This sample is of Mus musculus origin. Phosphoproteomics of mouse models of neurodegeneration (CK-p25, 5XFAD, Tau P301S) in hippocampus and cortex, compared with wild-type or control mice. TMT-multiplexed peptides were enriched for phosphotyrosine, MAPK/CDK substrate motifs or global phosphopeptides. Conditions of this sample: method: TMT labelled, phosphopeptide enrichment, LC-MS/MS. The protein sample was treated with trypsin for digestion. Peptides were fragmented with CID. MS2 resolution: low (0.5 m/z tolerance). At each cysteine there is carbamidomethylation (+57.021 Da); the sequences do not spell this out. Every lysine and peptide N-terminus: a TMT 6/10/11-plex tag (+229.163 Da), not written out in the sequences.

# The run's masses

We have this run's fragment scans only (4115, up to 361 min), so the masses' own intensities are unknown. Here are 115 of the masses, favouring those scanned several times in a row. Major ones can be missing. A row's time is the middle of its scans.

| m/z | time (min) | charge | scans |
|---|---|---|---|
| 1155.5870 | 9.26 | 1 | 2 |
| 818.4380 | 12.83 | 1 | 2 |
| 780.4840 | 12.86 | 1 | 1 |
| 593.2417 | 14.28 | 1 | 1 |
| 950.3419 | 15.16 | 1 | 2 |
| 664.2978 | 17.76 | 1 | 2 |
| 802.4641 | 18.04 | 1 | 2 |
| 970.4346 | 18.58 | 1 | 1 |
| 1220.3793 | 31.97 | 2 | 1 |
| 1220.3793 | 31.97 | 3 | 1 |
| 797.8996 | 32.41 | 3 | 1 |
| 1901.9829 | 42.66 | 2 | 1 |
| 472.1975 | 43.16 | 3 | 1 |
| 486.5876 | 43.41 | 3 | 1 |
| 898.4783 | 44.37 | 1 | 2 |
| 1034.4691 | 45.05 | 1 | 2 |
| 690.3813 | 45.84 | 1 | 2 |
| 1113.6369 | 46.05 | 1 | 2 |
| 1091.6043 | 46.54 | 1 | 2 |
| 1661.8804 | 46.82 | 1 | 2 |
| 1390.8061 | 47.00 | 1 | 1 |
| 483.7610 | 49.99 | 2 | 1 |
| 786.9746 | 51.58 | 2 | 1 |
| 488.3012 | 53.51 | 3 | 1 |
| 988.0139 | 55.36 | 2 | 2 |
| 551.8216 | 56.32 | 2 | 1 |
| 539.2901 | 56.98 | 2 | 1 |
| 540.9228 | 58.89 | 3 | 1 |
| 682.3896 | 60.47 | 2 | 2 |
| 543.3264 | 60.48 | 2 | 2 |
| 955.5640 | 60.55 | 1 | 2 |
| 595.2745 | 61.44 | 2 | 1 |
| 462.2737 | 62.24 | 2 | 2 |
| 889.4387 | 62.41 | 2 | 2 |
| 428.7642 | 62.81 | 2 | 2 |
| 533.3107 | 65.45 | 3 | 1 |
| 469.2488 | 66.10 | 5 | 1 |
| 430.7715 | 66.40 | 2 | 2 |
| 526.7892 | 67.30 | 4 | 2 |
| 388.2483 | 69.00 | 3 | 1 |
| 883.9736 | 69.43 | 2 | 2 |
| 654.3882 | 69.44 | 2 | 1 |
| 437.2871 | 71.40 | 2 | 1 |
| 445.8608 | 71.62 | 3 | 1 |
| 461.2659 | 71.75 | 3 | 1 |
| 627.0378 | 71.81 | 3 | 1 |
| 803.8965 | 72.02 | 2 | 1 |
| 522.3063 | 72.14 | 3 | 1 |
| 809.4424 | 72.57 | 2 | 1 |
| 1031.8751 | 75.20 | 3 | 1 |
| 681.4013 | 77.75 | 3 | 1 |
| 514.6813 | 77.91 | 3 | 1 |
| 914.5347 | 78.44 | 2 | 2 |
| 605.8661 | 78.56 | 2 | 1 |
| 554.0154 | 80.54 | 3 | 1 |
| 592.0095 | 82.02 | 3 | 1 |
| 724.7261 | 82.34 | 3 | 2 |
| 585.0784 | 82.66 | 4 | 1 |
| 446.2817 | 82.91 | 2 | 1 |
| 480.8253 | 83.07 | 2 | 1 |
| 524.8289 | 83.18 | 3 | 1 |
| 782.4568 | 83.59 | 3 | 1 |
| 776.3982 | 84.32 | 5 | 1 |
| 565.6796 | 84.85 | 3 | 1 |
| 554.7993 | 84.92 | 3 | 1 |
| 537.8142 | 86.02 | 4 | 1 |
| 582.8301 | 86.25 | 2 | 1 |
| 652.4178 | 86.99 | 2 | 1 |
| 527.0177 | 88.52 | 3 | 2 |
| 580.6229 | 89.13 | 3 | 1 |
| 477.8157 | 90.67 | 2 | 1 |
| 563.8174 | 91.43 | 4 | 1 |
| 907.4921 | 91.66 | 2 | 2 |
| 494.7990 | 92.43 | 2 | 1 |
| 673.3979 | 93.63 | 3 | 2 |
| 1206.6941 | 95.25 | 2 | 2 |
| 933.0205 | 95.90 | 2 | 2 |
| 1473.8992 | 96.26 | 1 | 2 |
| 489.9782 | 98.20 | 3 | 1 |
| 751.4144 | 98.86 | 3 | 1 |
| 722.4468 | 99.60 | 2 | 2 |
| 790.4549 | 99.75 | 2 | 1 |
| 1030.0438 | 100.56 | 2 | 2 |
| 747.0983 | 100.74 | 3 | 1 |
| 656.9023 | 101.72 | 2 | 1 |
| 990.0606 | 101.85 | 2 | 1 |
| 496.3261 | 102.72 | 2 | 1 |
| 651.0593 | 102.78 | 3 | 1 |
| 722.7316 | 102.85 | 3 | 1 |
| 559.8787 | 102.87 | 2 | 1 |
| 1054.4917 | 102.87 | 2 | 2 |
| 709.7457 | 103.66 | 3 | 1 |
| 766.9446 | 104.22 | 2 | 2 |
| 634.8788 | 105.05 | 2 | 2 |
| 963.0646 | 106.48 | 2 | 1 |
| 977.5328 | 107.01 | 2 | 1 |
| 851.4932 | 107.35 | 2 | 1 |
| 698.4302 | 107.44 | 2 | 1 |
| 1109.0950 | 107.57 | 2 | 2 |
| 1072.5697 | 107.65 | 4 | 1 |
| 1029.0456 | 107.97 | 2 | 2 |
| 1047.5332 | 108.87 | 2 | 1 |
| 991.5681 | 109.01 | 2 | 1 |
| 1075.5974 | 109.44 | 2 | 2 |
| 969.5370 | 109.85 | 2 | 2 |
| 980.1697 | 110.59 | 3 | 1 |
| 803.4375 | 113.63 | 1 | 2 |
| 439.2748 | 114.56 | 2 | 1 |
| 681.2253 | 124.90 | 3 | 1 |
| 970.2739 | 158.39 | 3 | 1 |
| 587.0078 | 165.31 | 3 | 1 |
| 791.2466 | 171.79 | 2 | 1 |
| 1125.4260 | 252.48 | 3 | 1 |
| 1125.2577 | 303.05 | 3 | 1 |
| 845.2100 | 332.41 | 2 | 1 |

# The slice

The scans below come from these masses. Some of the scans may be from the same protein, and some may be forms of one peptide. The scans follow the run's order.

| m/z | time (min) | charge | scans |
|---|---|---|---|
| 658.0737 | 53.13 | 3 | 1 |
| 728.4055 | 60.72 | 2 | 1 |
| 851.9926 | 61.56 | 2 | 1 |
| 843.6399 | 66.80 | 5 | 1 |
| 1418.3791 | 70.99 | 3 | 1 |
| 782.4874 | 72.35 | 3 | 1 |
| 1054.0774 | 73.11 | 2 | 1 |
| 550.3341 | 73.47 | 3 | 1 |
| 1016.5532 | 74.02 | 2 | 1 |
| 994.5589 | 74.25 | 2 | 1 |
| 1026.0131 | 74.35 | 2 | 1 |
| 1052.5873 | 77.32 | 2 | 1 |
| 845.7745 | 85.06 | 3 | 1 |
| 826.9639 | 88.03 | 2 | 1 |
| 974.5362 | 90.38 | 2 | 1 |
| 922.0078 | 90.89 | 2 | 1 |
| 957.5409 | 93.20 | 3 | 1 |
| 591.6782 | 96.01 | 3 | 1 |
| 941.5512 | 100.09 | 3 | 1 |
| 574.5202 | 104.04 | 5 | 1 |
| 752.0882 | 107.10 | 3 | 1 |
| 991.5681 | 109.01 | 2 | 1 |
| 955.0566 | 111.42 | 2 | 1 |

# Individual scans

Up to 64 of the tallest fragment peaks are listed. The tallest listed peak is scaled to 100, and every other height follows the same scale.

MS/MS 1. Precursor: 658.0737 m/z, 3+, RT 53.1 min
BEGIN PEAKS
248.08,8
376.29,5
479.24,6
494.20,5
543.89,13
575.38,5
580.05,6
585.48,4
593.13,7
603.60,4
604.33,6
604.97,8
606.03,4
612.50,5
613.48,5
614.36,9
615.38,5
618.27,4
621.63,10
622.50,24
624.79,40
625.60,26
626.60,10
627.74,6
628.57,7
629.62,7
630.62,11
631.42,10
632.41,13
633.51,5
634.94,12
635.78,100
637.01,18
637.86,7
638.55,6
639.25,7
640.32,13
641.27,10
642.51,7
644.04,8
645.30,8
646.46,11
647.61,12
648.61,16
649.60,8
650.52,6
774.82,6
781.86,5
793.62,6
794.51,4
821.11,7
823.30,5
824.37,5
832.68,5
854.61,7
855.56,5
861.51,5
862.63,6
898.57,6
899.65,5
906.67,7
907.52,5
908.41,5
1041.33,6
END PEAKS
Match: unassigned

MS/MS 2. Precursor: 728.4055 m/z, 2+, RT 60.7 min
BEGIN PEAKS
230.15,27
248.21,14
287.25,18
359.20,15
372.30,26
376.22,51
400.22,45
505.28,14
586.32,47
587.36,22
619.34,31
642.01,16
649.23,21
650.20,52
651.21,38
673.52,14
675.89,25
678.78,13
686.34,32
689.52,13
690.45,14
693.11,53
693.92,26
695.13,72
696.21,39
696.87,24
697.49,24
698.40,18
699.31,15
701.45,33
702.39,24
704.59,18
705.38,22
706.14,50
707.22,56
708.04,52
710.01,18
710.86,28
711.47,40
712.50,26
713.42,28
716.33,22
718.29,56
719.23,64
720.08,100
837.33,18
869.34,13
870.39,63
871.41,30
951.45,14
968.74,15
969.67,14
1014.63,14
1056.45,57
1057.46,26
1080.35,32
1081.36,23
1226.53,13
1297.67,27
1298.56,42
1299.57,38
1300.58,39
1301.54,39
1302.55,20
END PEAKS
Match: GIWHNNEK - 0.80
Protein: Creatine kinase U-type, mitochondrial (Ckmt1, P30275), if the peptide is right
Fragment annotation:
  287.25 b1
  359.20 y1-NH3
  372.30 a2
  376.22 y1
  400.22 b2
  505.28 y2
  586.32 b3
  587.36 b3 M+1
  619.34 y3
  705.38 b4-H2O
  716.33 y4-NH3
  719.23 parent-H2O++
  837.33 b5
  870.39 y5
  871.41 y5 M+1
  951.45 b6
  1056.45 y6
  1057.46 y6 M+1
  1080.35 b7
  1081.36 b7 M+1

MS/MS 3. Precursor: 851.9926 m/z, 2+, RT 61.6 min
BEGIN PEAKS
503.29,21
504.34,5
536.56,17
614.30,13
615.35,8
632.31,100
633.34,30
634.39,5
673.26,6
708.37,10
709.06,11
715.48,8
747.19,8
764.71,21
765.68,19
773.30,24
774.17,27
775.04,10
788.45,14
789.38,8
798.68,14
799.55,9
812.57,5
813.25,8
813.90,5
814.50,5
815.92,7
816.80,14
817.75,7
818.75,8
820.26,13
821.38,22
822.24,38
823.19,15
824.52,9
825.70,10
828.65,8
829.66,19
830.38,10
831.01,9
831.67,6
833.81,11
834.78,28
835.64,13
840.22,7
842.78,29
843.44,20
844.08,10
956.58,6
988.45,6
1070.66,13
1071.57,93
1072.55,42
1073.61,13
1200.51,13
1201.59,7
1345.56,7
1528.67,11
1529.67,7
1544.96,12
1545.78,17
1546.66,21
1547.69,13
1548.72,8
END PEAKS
Match: QKLQDETNLR - 0.99
Protein: Glial fibrillary acidic protein (Gfap, P03995)
Fragment annotation:
  503.29 y4
  504.34 y4 M+1
  614.30 y5-H2O
  632.31 y5
  633.34 y5 M+1
  673.26 y9++
  708.37 b8++
  715.48 b2
  747.19 y6
  828.65 b3
  842.78 parent-H2O++
  956.58 b4
  988.45 y8
  1071.57 b5
  1072.55 b5 M+1
  1200.51 b6
  1201.59 b6 M+1
  1345.56 y9
  1528.67 b9
  1529.67 b9 M+1

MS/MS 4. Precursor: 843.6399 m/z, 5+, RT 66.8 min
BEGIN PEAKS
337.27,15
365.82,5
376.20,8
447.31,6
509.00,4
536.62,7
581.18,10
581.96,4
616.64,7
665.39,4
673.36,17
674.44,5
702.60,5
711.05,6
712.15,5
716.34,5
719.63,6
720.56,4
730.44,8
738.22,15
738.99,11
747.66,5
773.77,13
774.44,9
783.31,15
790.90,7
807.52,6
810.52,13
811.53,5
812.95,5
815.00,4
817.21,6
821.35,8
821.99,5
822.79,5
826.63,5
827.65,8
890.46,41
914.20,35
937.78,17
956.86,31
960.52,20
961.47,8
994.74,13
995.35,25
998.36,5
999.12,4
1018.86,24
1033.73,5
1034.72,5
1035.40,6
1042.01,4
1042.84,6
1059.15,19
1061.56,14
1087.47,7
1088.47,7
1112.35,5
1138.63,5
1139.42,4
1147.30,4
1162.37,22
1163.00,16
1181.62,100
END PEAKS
Match: AGEASAESTGAADGAAPEEGEAKKTEAPAAAGPEAK - 0.90
Protein: Brain acid soluble protein 1 (Basp1, Q91XV3)
Fragment annotation:
  337.27 y4++
  376.20 y1
  447.31 y2
  673.36 y4
  674.44 y4 M+1
  716.34 b6
  730.44 y5
  890.46 y20+++
  914.20 y21+++
  937.78 y22+++
  956.86 y23+++
  1018.86 y25+++
  1059.15 b27+++
  1061.56 y27+++
  1162.37 b31+++
  1181.62 b32+++

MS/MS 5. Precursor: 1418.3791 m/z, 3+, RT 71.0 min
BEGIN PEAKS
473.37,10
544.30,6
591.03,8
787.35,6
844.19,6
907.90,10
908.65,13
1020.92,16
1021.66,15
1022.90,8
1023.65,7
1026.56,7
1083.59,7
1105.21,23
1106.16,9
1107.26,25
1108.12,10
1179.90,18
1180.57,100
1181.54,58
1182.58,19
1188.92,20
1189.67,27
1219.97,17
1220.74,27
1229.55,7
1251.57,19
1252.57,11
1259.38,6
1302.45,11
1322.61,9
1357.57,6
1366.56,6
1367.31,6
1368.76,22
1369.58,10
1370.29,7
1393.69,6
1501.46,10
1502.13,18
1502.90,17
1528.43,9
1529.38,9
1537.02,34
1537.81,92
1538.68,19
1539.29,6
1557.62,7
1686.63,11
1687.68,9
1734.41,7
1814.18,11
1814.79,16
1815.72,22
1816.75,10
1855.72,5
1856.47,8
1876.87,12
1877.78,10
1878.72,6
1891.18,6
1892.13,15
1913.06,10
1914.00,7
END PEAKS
Match: AEPEKSEGAAEEQPEPAPAPEQEAAAPGPAAGGEAPK - 0.99
Protein: Brain acid soluble protein 1 (Basp1, Q91XV3)
Fragment annotation:
  473.37 y2
  544.30 y3
  591.03 y11++
  787.35 y6
  844.19 b12++
  907.90 b13++
  1020.92 b15++
  1026.56 y9
  1105.21 b17++
  1107.26 y22++
  1180.57 y11
  1181.54 y11 M+1
  1188.92 b19++
  1219.97 y24++
  1229.55 b7
  1251.57 y12
  1252.57 y12 M+1
  1302.45 b21++
  1322.61 y13
  1357.57 b9
  1366.56 b22++
  1393.69 y14
  1502.13 b25++
  1528.43 b26-H2O++
  1537.02 b26++
  1557.62 b11
  1686.63 b12
  1687.68 b12 M+1
  1814.79 b13
  1815.72 b13 M+1
  1876.87 y18
  1877.78 y18 M+1
  1891.18 b35++

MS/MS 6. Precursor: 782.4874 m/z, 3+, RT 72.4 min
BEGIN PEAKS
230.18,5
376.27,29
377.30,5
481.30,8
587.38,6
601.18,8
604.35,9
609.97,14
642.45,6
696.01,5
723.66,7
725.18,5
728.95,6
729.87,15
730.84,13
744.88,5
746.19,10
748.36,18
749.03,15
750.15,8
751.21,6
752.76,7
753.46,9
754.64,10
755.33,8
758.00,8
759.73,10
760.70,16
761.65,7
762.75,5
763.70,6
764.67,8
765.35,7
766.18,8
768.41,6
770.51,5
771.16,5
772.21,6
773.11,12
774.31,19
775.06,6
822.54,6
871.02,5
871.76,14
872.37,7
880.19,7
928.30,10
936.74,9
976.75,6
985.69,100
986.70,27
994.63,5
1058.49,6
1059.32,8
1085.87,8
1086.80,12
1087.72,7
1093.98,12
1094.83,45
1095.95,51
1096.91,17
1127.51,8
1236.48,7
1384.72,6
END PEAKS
Match: KVNVVEQEKIDK - 0.99
Protein: Alpha-enolase (Eno1, P17182)
Fragment annotation:
  376.27 y1
  377.30 y1 M+1
  481.30 y4++
  604.35 y3
  609.97 y6++
  880.19 y11++
  928.30 b10++
  976.75 b11-H2O++
  985.69 b11++
  1384.72 b8

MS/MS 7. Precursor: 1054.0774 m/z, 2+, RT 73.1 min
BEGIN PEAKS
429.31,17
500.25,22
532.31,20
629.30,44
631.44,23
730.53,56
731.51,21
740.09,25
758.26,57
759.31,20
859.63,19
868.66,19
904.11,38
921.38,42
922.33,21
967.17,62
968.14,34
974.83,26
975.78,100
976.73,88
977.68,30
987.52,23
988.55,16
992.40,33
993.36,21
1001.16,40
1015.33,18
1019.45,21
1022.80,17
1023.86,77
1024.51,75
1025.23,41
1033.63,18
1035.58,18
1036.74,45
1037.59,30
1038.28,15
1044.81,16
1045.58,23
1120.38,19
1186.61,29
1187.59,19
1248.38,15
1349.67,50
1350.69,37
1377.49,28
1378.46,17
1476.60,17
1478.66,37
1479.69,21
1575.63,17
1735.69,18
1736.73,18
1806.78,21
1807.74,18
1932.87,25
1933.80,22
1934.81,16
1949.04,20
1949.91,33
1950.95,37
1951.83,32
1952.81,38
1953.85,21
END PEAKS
Match: AAGAEEYAQQEVVKR - 0.99
Protein: 2',3'-cyclic-nucleotide 3'-phosphodiesterase (Cnp, P16330)
Fragment annotation:
  429.31 b3
  500.25 b4
  532.31 y2
  629.30 b5
  631.44 y3
  730.53 y4
  731.51 y4 M+1
  740.09 y10++
  758.26 b6
  759.31 b6 M+1
  859.63 y5 or y13-H2O++
  868.66 y13++
  904.11 y14++
  921.38 b7
  922.33 b7 M+1
  967.17 b14++
  987.52 y6
  988.55 y6 M+1
  992.40 b8
  993.36 b8 M+1
  1044.81 parent-H2O++
  1120.38 b9
  1186.61 y8
  1187.59 y8 M+1
  1248.38 b10
  1349.67 y9
  1350.69 y9 M+1
  1377.49 b11
  1378.46 b11 M+1
  1476.60 b12
  1478.66 y10
  1479.69 y10 M+1
  1575.63 b13
  1735.69 y13
  1736.73 y13 M+1
  1806.78 y14
  1807.74 y14 M+1
  1932.87 b14
  1933.80 b14 M+1

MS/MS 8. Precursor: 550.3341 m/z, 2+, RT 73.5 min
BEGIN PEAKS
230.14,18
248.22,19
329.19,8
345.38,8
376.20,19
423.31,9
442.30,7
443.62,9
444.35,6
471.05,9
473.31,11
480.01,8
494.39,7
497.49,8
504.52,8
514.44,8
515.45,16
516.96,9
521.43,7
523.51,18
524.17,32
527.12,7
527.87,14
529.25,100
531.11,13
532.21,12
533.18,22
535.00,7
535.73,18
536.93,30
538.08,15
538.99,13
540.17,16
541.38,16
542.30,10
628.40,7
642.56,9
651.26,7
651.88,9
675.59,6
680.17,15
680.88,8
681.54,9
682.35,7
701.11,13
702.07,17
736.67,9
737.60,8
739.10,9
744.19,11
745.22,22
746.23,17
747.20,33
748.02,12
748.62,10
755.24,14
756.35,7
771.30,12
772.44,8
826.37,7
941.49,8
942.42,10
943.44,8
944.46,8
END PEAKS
Match: VLSPEAVR - 0.40
Protein: Glutaminase kidney isoform, mitochondrial (Gls, D3Z7P3), if the peptide is right
Fragment annotation:
  329.19 b1
  345.38 y3
  442.30 b2
  529.25 b3
  771.30 y7
  826.37 b6

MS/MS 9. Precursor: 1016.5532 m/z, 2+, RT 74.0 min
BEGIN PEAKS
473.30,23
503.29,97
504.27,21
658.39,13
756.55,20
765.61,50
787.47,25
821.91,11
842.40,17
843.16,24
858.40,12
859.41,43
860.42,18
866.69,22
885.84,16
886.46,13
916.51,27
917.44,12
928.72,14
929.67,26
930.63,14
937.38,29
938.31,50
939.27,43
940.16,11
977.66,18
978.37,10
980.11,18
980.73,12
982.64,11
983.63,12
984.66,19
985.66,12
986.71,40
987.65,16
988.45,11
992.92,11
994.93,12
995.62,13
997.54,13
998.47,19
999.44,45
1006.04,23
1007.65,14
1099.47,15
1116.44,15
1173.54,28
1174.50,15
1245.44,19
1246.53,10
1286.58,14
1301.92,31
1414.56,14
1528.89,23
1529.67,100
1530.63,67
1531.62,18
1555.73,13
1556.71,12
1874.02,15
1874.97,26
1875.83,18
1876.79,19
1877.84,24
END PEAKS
Match: AKEEQELQDIQSR - 0.99
Protein: Neuronal membrane glycoprotein M6-b (Gpm6b, P35803)
Fragment annotation:
  503.29 y4
  504.27 y4 M+1
  658.39 b2
  765.61 b9++
  787.47 b3
  821.91 b10++
  842.40 y7-NH3
  859.41 y7
  860.42 y7 M+1
  866.69 y12++
  916.51 b4
  917.44 b4 M+1
  929.67 b12++
  988.45 y8
  1007.65 parent-H2O++
  1099.47 y9-NH3
  1116.44 y9
  1173.54 b6
  1174.50 b6 M+1
  1245.44 y10
  1246.53 y10 M+1
  1286.58 b7
  1529.67 b9
  1530.63 b9 M+1

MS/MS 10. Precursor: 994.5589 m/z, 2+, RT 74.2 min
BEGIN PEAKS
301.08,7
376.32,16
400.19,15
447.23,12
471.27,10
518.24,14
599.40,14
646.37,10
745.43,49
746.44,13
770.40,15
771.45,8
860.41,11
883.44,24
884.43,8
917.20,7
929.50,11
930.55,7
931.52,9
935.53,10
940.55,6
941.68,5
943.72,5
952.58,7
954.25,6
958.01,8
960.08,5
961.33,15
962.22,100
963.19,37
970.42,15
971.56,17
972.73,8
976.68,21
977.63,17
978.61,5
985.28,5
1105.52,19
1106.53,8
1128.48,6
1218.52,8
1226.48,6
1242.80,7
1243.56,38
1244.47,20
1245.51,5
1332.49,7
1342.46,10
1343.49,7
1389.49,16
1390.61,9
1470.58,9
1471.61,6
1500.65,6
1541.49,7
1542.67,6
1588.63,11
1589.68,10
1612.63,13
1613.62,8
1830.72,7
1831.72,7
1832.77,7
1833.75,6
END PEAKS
Match: AVAQGNLSSADVQAAK - 0.99
Protein: Cytochrome b-c1 complex subunit 2, mitochondrial (Uqcrc2, Q9DB77)
Fragment annotation:
  301.08 b1
  376.32 y1
  400.19 b2
  447.23 y2
  471.27 b3
  518.24 y3
  599.40 b4
  646.37 y4
  745.43 y5
  746.44 y5 M+1
  770.40 b6
  771.45 b6 M+1
  860.41 y6
  883.44 b7
  884.43 b7 M+1
  931.52 y7
  952.58 b8-H2O
  970.42 b8
  1105.52 y9
  1106.53 y9 M+1
  1128.48 b10
  1218.52 y10
  1226.48 b11-NH3
  1243.56 b11
  1244.47 b11 M+1
  1470.58 b13
  1471.61 b13 M+1
  1500.65 y13-NH3
  1588.63 y14
  1589.68 y14 M+1
  1612.63 b15
  1613.62 b15 M+1

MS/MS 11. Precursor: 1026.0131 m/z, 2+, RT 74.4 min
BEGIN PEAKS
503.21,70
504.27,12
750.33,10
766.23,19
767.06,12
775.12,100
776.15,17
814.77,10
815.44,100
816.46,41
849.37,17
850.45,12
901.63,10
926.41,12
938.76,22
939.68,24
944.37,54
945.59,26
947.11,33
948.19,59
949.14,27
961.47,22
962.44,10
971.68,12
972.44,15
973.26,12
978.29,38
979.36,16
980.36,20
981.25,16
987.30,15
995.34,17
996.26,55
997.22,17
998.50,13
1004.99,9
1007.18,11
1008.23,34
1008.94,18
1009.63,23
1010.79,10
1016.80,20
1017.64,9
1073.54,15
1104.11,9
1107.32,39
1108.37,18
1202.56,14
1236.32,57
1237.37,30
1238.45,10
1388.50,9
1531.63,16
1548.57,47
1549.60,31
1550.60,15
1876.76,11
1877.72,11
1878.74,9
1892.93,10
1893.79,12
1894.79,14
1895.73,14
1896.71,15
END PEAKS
Match: SADCSVEEEPWKR - 0.99
Protein: Excitatory amino acid transporter 2 (Slc1a2, P43006)
Fragment annotation:
  503.21 b3
  504.27 b3 M+1
  750.33 b5
  775.12 y10++
  815.44 y4
  816.46 y4 M+1
  849.37 b6
  850.45 b6 M+1
  926.41 y5-H2O
  944.37 y5
  978.29 b7
  979.36 b7 M+1
  1016.80 parent-H2O++
  1073.54 y6
  1107.32 b8
  1108.37 b8 M+1
  1202.56 y7
  1236.32 b9
  1237.37 b9 M+1
  1388.50 y9
  1531.63 y10-NH3
  1548.57 y10
  1549.60 y10 M+1
  1876.76 b12
  1877.72 b12 M+1

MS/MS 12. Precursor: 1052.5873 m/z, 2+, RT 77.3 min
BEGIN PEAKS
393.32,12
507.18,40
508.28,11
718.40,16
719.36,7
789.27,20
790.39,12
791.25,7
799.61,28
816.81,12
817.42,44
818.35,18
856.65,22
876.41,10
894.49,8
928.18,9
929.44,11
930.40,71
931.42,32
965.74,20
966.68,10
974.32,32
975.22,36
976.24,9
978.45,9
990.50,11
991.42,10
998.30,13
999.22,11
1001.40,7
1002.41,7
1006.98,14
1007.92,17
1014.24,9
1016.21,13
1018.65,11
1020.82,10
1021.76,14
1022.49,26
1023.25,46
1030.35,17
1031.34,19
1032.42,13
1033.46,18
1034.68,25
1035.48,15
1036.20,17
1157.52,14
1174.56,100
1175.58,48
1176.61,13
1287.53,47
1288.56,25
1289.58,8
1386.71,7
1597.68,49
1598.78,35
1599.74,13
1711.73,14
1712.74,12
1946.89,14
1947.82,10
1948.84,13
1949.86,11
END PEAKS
Match: YNPNVLPVQCTGKR - 0.99
Protein: Sodium/potassium-transporting ATPase subunit beta-1 (Atp1b1, P14094)
Fragment annotation:
  393.32 b1
  507.18 b2
  508.28 b2 M+1
  718.40 b4
  719.36 b4 M+1
  789.27 a5
  799.61 y12++
  817.42 b5
  818.35 b5 M+1
  856.65 y13++
  930.40 b6
  931.42 b6 M+1
  978.45 y6
  1157.52 y8-NH3
  1174.56 y8
  1175.58 y8 M+1
  1287.53 y9
  1288.56 y9 M+1
  1386.71 y10
  1597.68 y12
  1598.78 y12 M+1
  1711.73 y13
  1712.74 y13 M+1

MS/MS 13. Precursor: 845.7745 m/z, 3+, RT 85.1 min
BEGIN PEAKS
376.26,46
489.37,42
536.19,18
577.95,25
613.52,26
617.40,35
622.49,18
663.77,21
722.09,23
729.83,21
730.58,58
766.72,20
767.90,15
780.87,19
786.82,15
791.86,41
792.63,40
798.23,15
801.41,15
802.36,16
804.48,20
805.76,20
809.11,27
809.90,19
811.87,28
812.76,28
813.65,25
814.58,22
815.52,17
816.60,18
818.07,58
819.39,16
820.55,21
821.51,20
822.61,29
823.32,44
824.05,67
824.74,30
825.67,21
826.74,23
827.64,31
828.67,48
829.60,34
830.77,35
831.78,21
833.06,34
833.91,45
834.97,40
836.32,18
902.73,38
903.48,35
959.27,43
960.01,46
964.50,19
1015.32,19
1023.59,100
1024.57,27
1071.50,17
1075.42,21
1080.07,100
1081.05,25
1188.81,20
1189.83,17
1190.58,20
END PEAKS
Match: not identified

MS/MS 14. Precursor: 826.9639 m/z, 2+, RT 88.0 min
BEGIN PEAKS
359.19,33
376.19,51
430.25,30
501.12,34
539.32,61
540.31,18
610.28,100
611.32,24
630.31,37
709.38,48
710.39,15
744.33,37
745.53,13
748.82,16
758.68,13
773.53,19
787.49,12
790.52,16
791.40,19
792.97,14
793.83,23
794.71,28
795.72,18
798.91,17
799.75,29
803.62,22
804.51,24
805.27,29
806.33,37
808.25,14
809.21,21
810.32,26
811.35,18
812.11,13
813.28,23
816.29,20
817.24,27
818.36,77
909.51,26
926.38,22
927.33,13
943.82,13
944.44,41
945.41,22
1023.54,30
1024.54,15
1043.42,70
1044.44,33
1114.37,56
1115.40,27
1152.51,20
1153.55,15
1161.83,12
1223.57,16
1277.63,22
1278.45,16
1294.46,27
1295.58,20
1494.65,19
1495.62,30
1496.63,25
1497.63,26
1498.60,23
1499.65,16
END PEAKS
Match: EAAENSLVAYK - 0.99
Protein: 14-3-3 protein epsilon (Ywhae, P62259)
Fragment annotation:
  359.19 b1
  376.19 y1
  430.25 b2
  501.12 b3
  539.32 y2
  540.31 y2 M+1
  610.28 y3
  611.32 y3 M+1
  630.31 b4
  709.38 y4
  710.39 y4 M+1
  744.33 b5
  813.28 b6-H2O
  818.36 parent-H2O++
  909.51 y6
  926.38 b7-H2O
  927.33 b7-H2O M+1
  944.44 b7
  945.41 b7 M+1
  1023.54 y7
  1024.54 y7 M+1
  1043.42 b8
  1044.44 b8 M+1
  1152.51 y8
  1153.55 y8 M+1
  1223.57 y9
  1277.63 b10
  1278.45 b10 M+1

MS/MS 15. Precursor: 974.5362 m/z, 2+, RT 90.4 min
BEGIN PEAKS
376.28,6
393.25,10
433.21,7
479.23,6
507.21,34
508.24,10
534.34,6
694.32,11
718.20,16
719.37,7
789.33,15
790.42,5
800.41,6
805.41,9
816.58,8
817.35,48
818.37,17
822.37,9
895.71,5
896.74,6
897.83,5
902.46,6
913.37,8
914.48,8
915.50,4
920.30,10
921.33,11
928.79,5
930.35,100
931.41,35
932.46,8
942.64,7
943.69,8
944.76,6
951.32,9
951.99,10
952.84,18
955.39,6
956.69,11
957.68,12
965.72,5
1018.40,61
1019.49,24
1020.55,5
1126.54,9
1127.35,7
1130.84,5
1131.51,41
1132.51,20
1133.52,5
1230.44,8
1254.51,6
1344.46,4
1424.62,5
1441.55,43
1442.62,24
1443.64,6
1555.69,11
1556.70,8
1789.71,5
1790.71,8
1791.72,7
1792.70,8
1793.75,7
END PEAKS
Compared with scan 12, the neutral mass is about 156.10 Da lighter. Shared peaks include scan 12's b1, b2, b4, b5 and b6. Shifted by that mass: that scan's y6 to 822.37 (y5 here), y8 to 1018.40 (y7 here), y9 to 1131.51 (y8 here), y10 to 1230.44 (y9 here), y12 to 1441.55 (y11 here).
Match: YNPNVLPVQCTGK - 0.99
Protein: Sodium/potassium-transporting ATPase subunit beta-1 (Atp1b1, P14094)
Fragment annotation:
  376.28 y1
  393.25 b1
  433.21 y2
  479.23 a2
  507.21 b2
  508.24 b2 M+1
  534.34 y3
  694.32 y4
  718.20 b4
  719.37 b4 M+1
  789.33 a5
  800.41 b5-NH3
  805.41 y5-NH3
  817.35 b5
  818.37 b5 M+1
  822.37 y5
  902.46 a6
  913.37 b6-NH3
  921.33 y6
  930.35 b6
  931.41 b6 M+1
  1018.40 y7
  1019.49 y7 M+1
  1126.54 b8
  1127.35 b8 M+1
  1131.51 y8
  1132.51 y8 M+1
  1230.44 y9
  1254.51 b9
  1344.46 y10
  1424.62 y11-NH3
  1441.55 y11
  1442.62 y11 M+1
  1555.69 y12
  1556.70 y12 M+1

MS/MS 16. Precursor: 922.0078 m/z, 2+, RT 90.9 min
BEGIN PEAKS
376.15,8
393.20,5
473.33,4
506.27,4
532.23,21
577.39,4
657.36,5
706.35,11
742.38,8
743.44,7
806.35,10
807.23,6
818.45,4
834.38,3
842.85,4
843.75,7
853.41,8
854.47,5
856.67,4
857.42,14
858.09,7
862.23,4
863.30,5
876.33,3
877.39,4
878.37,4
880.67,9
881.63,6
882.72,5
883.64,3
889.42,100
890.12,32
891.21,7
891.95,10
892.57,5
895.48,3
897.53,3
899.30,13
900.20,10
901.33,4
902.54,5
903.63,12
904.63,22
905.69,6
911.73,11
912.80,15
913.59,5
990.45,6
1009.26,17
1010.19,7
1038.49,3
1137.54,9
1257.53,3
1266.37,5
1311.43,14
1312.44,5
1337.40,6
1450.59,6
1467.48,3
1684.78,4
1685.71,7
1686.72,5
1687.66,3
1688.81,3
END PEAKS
Match: YLAEFATGNDRK - 0.90
Protein: 14-3-3 protein epsilon (Ywhae, P62259)
Fragment annotation:
  376.15 y1
  393.20 b1
  506.27 b2
  532.23 y2
  577.39 b3
  706.35 b4
  818.45 y5
  853.41 b5
  854.47 b5 M+1
  912.80 parent-H2O++
  990.45 y7
  1137.54 y8
  1311.43 b10
  1312.44 b10 M+1
  1450.59 b11-NH3

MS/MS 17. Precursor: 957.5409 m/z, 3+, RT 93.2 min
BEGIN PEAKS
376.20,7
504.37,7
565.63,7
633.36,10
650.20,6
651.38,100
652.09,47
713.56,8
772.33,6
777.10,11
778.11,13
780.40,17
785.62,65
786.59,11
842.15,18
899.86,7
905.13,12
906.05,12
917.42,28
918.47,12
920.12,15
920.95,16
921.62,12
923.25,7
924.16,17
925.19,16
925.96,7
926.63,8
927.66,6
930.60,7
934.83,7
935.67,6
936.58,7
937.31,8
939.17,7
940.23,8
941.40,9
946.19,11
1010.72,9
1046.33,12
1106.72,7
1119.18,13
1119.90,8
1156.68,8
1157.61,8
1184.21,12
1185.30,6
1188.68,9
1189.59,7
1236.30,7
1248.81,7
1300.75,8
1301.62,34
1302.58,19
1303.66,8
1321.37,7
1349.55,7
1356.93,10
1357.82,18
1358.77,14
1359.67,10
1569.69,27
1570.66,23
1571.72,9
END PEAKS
Match: AVCVLKGDGPVQGTIHFEQK - 0.99
Protein: Superoxide dismutase [Cu-Zn] (Sod1, P08228)
Fragment annotation:
  376.20 y1
  504.37 y2
  633.36 y3
  651.38 b8++
  772.33 b5
  778.11 b11++
  780.40 y4
  785.62 y12++
  842.15 b12++
  917.42 y5
  918.47 y5 M+1
  920.95 b14++
  1046.33 b16++
  1106.72 y16++
  1119.90 b17++
  1184.21 b18++
  1188.68 y8
  1189.59 y8 M+1
  1236.30 y18++
  1301.62 b8
  1302.58 b8 M+1
  1569.69 y12
  1570.66 y12 M+1

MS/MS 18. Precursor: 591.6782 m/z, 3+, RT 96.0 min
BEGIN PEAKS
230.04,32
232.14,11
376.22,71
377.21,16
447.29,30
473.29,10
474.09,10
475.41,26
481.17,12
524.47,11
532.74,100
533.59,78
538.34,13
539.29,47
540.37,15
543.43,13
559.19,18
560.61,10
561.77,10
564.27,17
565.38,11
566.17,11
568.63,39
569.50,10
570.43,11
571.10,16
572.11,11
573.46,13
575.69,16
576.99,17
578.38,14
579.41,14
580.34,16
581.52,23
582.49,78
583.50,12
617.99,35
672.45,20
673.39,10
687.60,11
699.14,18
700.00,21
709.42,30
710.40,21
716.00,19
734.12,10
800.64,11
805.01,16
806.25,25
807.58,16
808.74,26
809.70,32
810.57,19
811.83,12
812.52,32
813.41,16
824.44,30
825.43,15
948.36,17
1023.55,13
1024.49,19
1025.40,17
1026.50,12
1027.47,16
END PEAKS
Match: IIENLHDVAYK - 0.90
Protein: Cytochrome b-c1 complex subunit 2, mitochondrial (Uqcrc2, Q9DB77)
Fragment annotation:
  376.22 y1
  377.21 y1 M+1
  475.41 b6++
  481.17 y6++
  532.74 b7++
  539.29 y2
  540.37 y2 M+1
  573.46 b8-H2O++
  582.49 b8++
  617.99 b9++
  709.42 y4
  716.00 y10++
  812.52 b5
  813.41 b5 M+1
  824.44 y5
  825.43 y5 M+1

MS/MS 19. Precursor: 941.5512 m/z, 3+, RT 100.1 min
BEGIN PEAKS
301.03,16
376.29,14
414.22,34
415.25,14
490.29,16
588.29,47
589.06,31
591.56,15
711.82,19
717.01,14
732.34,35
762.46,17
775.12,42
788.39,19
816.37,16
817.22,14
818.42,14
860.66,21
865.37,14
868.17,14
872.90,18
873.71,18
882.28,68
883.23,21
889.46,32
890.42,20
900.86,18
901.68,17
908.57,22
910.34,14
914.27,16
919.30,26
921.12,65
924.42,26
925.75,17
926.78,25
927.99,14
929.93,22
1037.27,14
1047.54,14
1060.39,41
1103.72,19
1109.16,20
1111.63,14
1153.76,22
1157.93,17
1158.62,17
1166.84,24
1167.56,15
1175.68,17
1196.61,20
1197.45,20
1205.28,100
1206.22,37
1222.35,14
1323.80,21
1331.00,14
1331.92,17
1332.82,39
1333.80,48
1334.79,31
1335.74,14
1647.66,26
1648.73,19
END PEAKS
Match: ALPGHLKPFETLLSQNQGGK - 0.95
Protein: Glutathione S-transferase P 2 (Gstp2, P46425) (or a close relative)
Fragment annotation:
  301.03 b1
  376.29 y1
  414.22 b2
  490.29 y3
  588.29 b7++ or b12+++
  732.34 y5
  775.12 b10++
  818.42 b6
  882.28 b12++
  1037.27 b15-H2O++
  1060.39 y8
  1167.56 b17++
  1175.68 b7
  1205.28 y18++
  1647.66 y13
  1648.73 y13 M+1

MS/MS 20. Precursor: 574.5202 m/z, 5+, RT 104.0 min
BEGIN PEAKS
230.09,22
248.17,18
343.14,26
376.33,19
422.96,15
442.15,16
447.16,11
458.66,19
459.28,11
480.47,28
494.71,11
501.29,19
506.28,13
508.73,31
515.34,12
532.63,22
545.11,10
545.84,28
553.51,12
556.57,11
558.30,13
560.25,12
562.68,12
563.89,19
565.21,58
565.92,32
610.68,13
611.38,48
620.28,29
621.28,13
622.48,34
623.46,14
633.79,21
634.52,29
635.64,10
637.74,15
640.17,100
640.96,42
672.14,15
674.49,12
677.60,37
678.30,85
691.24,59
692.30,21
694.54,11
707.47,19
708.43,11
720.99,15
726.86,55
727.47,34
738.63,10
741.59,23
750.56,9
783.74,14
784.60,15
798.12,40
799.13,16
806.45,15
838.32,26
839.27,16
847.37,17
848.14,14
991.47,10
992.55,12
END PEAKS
Match: no peptide assigned

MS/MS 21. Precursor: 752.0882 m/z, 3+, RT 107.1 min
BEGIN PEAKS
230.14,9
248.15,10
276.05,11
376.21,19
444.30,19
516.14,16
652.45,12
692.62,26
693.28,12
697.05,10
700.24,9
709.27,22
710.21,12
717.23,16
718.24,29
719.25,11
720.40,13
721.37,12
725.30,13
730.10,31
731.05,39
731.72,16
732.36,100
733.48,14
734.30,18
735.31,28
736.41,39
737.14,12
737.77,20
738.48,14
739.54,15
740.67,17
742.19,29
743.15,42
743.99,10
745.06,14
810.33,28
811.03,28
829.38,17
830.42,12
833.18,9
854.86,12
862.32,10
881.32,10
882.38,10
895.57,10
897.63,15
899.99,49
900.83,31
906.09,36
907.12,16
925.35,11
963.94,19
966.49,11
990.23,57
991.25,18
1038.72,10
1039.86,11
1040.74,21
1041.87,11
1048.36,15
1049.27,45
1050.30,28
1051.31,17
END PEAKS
Match: VDFSLAGALNAGFKETR - 0.98
Protein: Glial fibrillary acidic protein (Gfap, P03995)
Fragment annotation:
  276.05 y2
  444.30 b2
  697.05 y11++
  732.36 y12++
  862.32 b6
  906.09 y15++
  966.49 y6
  990.23 b15++
  1040.74 b16++

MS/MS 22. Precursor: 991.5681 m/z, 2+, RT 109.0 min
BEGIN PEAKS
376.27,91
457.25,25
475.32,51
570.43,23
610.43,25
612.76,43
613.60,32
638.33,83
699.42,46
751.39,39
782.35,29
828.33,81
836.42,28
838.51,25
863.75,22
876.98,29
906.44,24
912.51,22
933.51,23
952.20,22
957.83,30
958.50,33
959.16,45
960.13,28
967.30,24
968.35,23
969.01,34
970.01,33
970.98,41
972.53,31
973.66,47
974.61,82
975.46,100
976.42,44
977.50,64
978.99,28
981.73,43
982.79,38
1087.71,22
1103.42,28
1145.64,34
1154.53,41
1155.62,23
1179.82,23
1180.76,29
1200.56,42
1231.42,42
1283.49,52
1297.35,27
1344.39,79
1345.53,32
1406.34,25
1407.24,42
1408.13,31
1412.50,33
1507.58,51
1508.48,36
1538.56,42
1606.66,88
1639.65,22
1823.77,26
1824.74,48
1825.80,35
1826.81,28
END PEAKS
Match: LNLEEFQQLYVK - 0.99
Protein: Visinin-like protein 1 (Vsnl1, P62761)
Fragment annotation:
  376.27 y1
  457.25 b2
  475.32 y2
  570.43 b3
  638.33 y3
  699.42 b4
  751.39 y4
  828.33 b5
  975.46 b6
  976.42 b6 M+1
  1103.42 b7
  1154.53 y7
  1155.62 y7 M+1
  1231.42 b8
  1283.49 y8
  1412.50 y9
  1507.58 b10
  1508.48 b10 M+1
  1606.66 b11
  1639.65 y11

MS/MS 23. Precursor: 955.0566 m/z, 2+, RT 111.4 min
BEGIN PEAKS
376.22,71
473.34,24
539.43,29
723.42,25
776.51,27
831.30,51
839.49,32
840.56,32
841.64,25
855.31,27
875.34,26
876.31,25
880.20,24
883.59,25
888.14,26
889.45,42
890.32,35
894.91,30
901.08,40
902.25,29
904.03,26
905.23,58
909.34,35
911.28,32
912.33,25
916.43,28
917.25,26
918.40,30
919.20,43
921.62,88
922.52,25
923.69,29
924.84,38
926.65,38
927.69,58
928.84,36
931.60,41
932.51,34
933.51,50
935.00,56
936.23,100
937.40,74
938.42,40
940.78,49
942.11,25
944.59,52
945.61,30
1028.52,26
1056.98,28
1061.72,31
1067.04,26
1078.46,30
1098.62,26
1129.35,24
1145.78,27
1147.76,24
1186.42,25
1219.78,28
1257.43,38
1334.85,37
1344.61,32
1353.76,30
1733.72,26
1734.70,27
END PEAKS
Match: VEMLEIIEAIYK - 0.90
Protein: Visinin-like protein 1 (Vsnl1, P62761)
Fragment annotation:
  376.22 y1
  539.43 y2
  723.42 y4
  831.30 b5
  916.43 a6
  944.59 b6
  945.61 b6 M+1
  1078.46 y7
  1186.42 b8
  1257.43 b9

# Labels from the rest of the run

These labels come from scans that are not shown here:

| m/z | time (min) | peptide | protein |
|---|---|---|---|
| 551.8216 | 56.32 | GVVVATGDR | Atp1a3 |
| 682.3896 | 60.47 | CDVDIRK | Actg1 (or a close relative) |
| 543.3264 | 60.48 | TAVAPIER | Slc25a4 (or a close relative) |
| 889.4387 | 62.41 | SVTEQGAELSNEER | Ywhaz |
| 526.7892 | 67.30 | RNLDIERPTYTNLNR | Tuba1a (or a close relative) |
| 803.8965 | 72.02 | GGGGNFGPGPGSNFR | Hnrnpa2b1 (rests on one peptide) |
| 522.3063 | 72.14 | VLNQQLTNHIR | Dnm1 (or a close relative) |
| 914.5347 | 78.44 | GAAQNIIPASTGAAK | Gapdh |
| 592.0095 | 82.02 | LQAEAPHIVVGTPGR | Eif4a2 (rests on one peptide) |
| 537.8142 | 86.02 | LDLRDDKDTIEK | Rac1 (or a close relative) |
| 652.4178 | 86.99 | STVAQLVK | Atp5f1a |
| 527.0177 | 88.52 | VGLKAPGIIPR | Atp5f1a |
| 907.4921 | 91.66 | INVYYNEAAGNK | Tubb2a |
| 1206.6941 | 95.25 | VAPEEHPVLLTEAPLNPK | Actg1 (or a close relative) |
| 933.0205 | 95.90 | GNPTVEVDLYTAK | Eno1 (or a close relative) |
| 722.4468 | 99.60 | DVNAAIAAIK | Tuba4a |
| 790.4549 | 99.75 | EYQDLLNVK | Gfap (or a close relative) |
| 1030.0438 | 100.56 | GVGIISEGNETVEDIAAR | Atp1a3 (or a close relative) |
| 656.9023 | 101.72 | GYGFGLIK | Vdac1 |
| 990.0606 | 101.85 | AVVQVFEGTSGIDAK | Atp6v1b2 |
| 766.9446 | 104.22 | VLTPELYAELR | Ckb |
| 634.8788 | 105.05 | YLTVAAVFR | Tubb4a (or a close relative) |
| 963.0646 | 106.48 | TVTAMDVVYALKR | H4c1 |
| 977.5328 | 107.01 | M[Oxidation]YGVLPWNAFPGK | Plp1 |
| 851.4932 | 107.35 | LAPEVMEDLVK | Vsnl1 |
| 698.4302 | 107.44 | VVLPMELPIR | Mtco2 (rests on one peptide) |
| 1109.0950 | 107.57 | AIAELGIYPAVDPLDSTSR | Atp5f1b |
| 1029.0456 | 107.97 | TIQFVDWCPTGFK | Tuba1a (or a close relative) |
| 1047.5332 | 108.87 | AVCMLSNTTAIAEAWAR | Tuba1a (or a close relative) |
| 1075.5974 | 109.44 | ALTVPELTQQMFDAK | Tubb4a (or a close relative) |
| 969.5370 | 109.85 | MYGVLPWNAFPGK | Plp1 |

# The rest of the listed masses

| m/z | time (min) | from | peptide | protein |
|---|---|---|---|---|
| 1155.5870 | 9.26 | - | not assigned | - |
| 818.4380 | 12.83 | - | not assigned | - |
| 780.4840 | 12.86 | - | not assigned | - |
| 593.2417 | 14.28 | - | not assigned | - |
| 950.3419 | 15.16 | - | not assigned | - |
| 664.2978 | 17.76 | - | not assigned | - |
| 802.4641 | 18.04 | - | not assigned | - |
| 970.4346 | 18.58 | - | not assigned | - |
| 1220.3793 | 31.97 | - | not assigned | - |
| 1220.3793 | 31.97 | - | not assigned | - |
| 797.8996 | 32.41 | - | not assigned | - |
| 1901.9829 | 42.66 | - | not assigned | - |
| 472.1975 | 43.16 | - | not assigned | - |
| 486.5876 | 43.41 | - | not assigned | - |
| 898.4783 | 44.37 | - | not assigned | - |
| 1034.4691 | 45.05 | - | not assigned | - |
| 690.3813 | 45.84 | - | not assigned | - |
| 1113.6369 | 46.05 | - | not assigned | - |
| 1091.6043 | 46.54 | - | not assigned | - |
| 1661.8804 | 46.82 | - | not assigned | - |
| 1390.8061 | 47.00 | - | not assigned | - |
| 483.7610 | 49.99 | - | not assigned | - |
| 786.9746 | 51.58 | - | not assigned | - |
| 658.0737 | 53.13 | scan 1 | not assigned | - |
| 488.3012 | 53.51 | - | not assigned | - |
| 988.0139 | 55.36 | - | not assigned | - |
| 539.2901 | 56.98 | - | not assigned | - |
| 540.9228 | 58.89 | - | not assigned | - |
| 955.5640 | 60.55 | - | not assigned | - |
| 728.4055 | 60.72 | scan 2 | GIWHNNEK (uncertain) | Ckmt1, if the peptide is right |
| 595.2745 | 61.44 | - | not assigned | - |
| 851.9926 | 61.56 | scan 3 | QKLQDETNLR | Gfap |
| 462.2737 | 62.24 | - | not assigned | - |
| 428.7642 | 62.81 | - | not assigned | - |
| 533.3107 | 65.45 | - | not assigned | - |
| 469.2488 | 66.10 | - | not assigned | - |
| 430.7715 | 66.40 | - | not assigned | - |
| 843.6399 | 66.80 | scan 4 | AGEASAESTGAADGAAPEEGEAKKTEAPAAAGPEAK | Basp1 |
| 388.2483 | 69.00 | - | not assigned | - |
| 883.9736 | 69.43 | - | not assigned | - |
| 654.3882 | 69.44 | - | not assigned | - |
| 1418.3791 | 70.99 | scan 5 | AEPEKSEGAAEEQPEPAPAPEQEAAAPGPAAGGEAPK | Basp1 |
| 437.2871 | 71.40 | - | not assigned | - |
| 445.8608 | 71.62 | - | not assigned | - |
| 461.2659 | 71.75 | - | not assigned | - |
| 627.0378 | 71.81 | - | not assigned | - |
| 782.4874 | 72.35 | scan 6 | KVNVVEQEKIDK | Eno1 |
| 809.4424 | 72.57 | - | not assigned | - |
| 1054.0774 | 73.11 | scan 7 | AAGAEEYAQQEVVKR | Cnp |
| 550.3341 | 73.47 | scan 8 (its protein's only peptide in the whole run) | VLSPEAVR (only a guess) | Gls, if the peptide is right (rests on one peptide) |
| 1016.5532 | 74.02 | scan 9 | AKEEQELQDIQSR | Gpm6b |
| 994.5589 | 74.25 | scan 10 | AVAQGNLSSADVQAAK | Uqcrc2 |
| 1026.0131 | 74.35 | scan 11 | SADCSVEEEPWKR | Slc1a2 |
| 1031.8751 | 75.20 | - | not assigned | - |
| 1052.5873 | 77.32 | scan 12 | YNPNVLPVQCTGKR | Atp1b1 |
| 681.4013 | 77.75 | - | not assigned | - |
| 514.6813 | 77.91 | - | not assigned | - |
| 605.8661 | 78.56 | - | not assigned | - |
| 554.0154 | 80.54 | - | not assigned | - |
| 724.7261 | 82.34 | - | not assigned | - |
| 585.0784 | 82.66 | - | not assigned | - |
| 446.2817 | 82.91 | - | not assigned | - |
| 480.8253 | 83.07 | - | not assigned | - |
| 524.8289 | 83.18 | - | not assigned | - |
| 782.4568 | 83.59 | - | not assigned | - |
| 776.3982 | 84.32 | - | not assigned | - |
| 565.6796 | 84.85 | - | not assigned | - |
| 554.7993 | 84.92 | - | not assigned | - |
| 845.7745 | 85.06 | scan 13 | not assigned | - |
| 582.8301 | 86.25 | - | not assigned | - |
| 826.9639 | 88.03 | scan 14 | EAAENSLVAYK | Ywhae |
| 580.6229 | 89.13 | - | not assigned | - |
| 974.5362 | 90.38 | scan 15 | YNPNVLPVQCTGK | Atp1b1 |
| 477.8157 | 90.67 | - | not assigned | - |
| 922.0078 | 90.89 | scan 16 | YLAEFATGNDRK | Ywhae |
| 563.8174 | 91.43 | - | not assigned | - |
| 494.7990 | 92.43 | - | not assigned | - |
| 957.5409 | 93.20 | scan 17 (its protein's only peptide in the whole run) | AVCVLKGDGPVQGTIHFEQK | Sod1 (rests on one peptide) |
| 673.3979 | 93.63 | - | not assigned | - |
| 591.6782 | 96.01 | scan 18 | IIENLHDVAYK | Uqcrc2 |
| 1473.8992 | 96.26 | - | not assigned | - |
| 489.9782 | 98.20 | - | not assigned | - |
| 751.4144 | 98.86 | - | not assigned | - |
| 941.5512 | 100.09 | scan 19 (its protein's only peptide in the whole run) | ALPGHLKPFETLLSQNQGGK | Gstp2 (or a close relative) (rests on one peptide) |
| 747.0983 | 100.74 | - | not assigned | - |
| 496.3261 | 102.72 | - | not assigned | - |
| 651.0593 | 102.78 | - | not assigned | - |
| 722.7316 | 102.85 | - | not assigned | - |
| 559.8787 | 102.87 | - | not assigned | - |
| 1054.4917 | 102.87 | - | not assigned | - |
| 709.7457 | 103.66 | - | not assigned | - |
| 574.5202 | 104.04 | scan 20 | not assigned | - |
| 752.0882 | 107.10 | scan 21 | VDFSLAGALNAGFKETR | Gfap |
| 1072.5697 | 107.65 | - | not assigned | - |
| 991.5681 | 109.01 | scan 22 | LNLEEFQQLYVK | Vsnl1 |
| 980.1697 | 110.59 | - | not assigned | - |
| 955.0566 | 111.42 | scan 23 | VEMLEIIEAIYK | Vsnl1 |
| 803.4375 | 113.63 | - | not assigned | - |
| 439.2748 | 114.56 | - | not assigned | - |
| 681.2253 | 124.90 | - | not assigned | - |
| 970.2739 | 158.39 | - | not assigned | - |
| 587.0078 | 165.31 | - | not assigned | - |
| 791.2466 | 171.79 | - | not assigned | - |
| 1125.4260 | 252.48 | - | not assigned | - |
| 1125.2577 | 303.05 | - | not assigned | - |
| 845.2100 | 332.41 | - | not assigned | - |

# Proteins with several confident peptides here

- Scans 3 and 21: 2 peptides of Glial fibrillary acidic protein (Gfap, P03995). These scans cover residues 47-63 and 150-159 of its 430 residues.
- Scans 4 and 5: 2 peptides of Brain acid soluble protein 1 (Basp1, Q91XV3). These scans cover residues 87-159 of its 226 residues.
- Scans 10 and 18: 2 peptides of Cytochrome b-c1 complex subunit 2, mitochondrial (Uqcrc2, Q9DB77). These scans cover residues 173-183 and 360-375 of its 453 residues.
- Scans 12 and 15: 2 peptides of Sodium/potassium-transporting ATPase subunit beta-1 (Atp1b1, P14094). These scans cover residues 205-218 of its 304 residues.
- Scans 14 and 16: 2 peptides of 14-3-3 protein epsilon (Ywhae, P62259). These scans cover residues 131-153 of its 255 residues.
- Scans 22 and 23: 2 peptides of Visinin-like protein 1 (Vsnl1, P62761). These scans cover residues 43-54 and 119-130 of its 191 residues.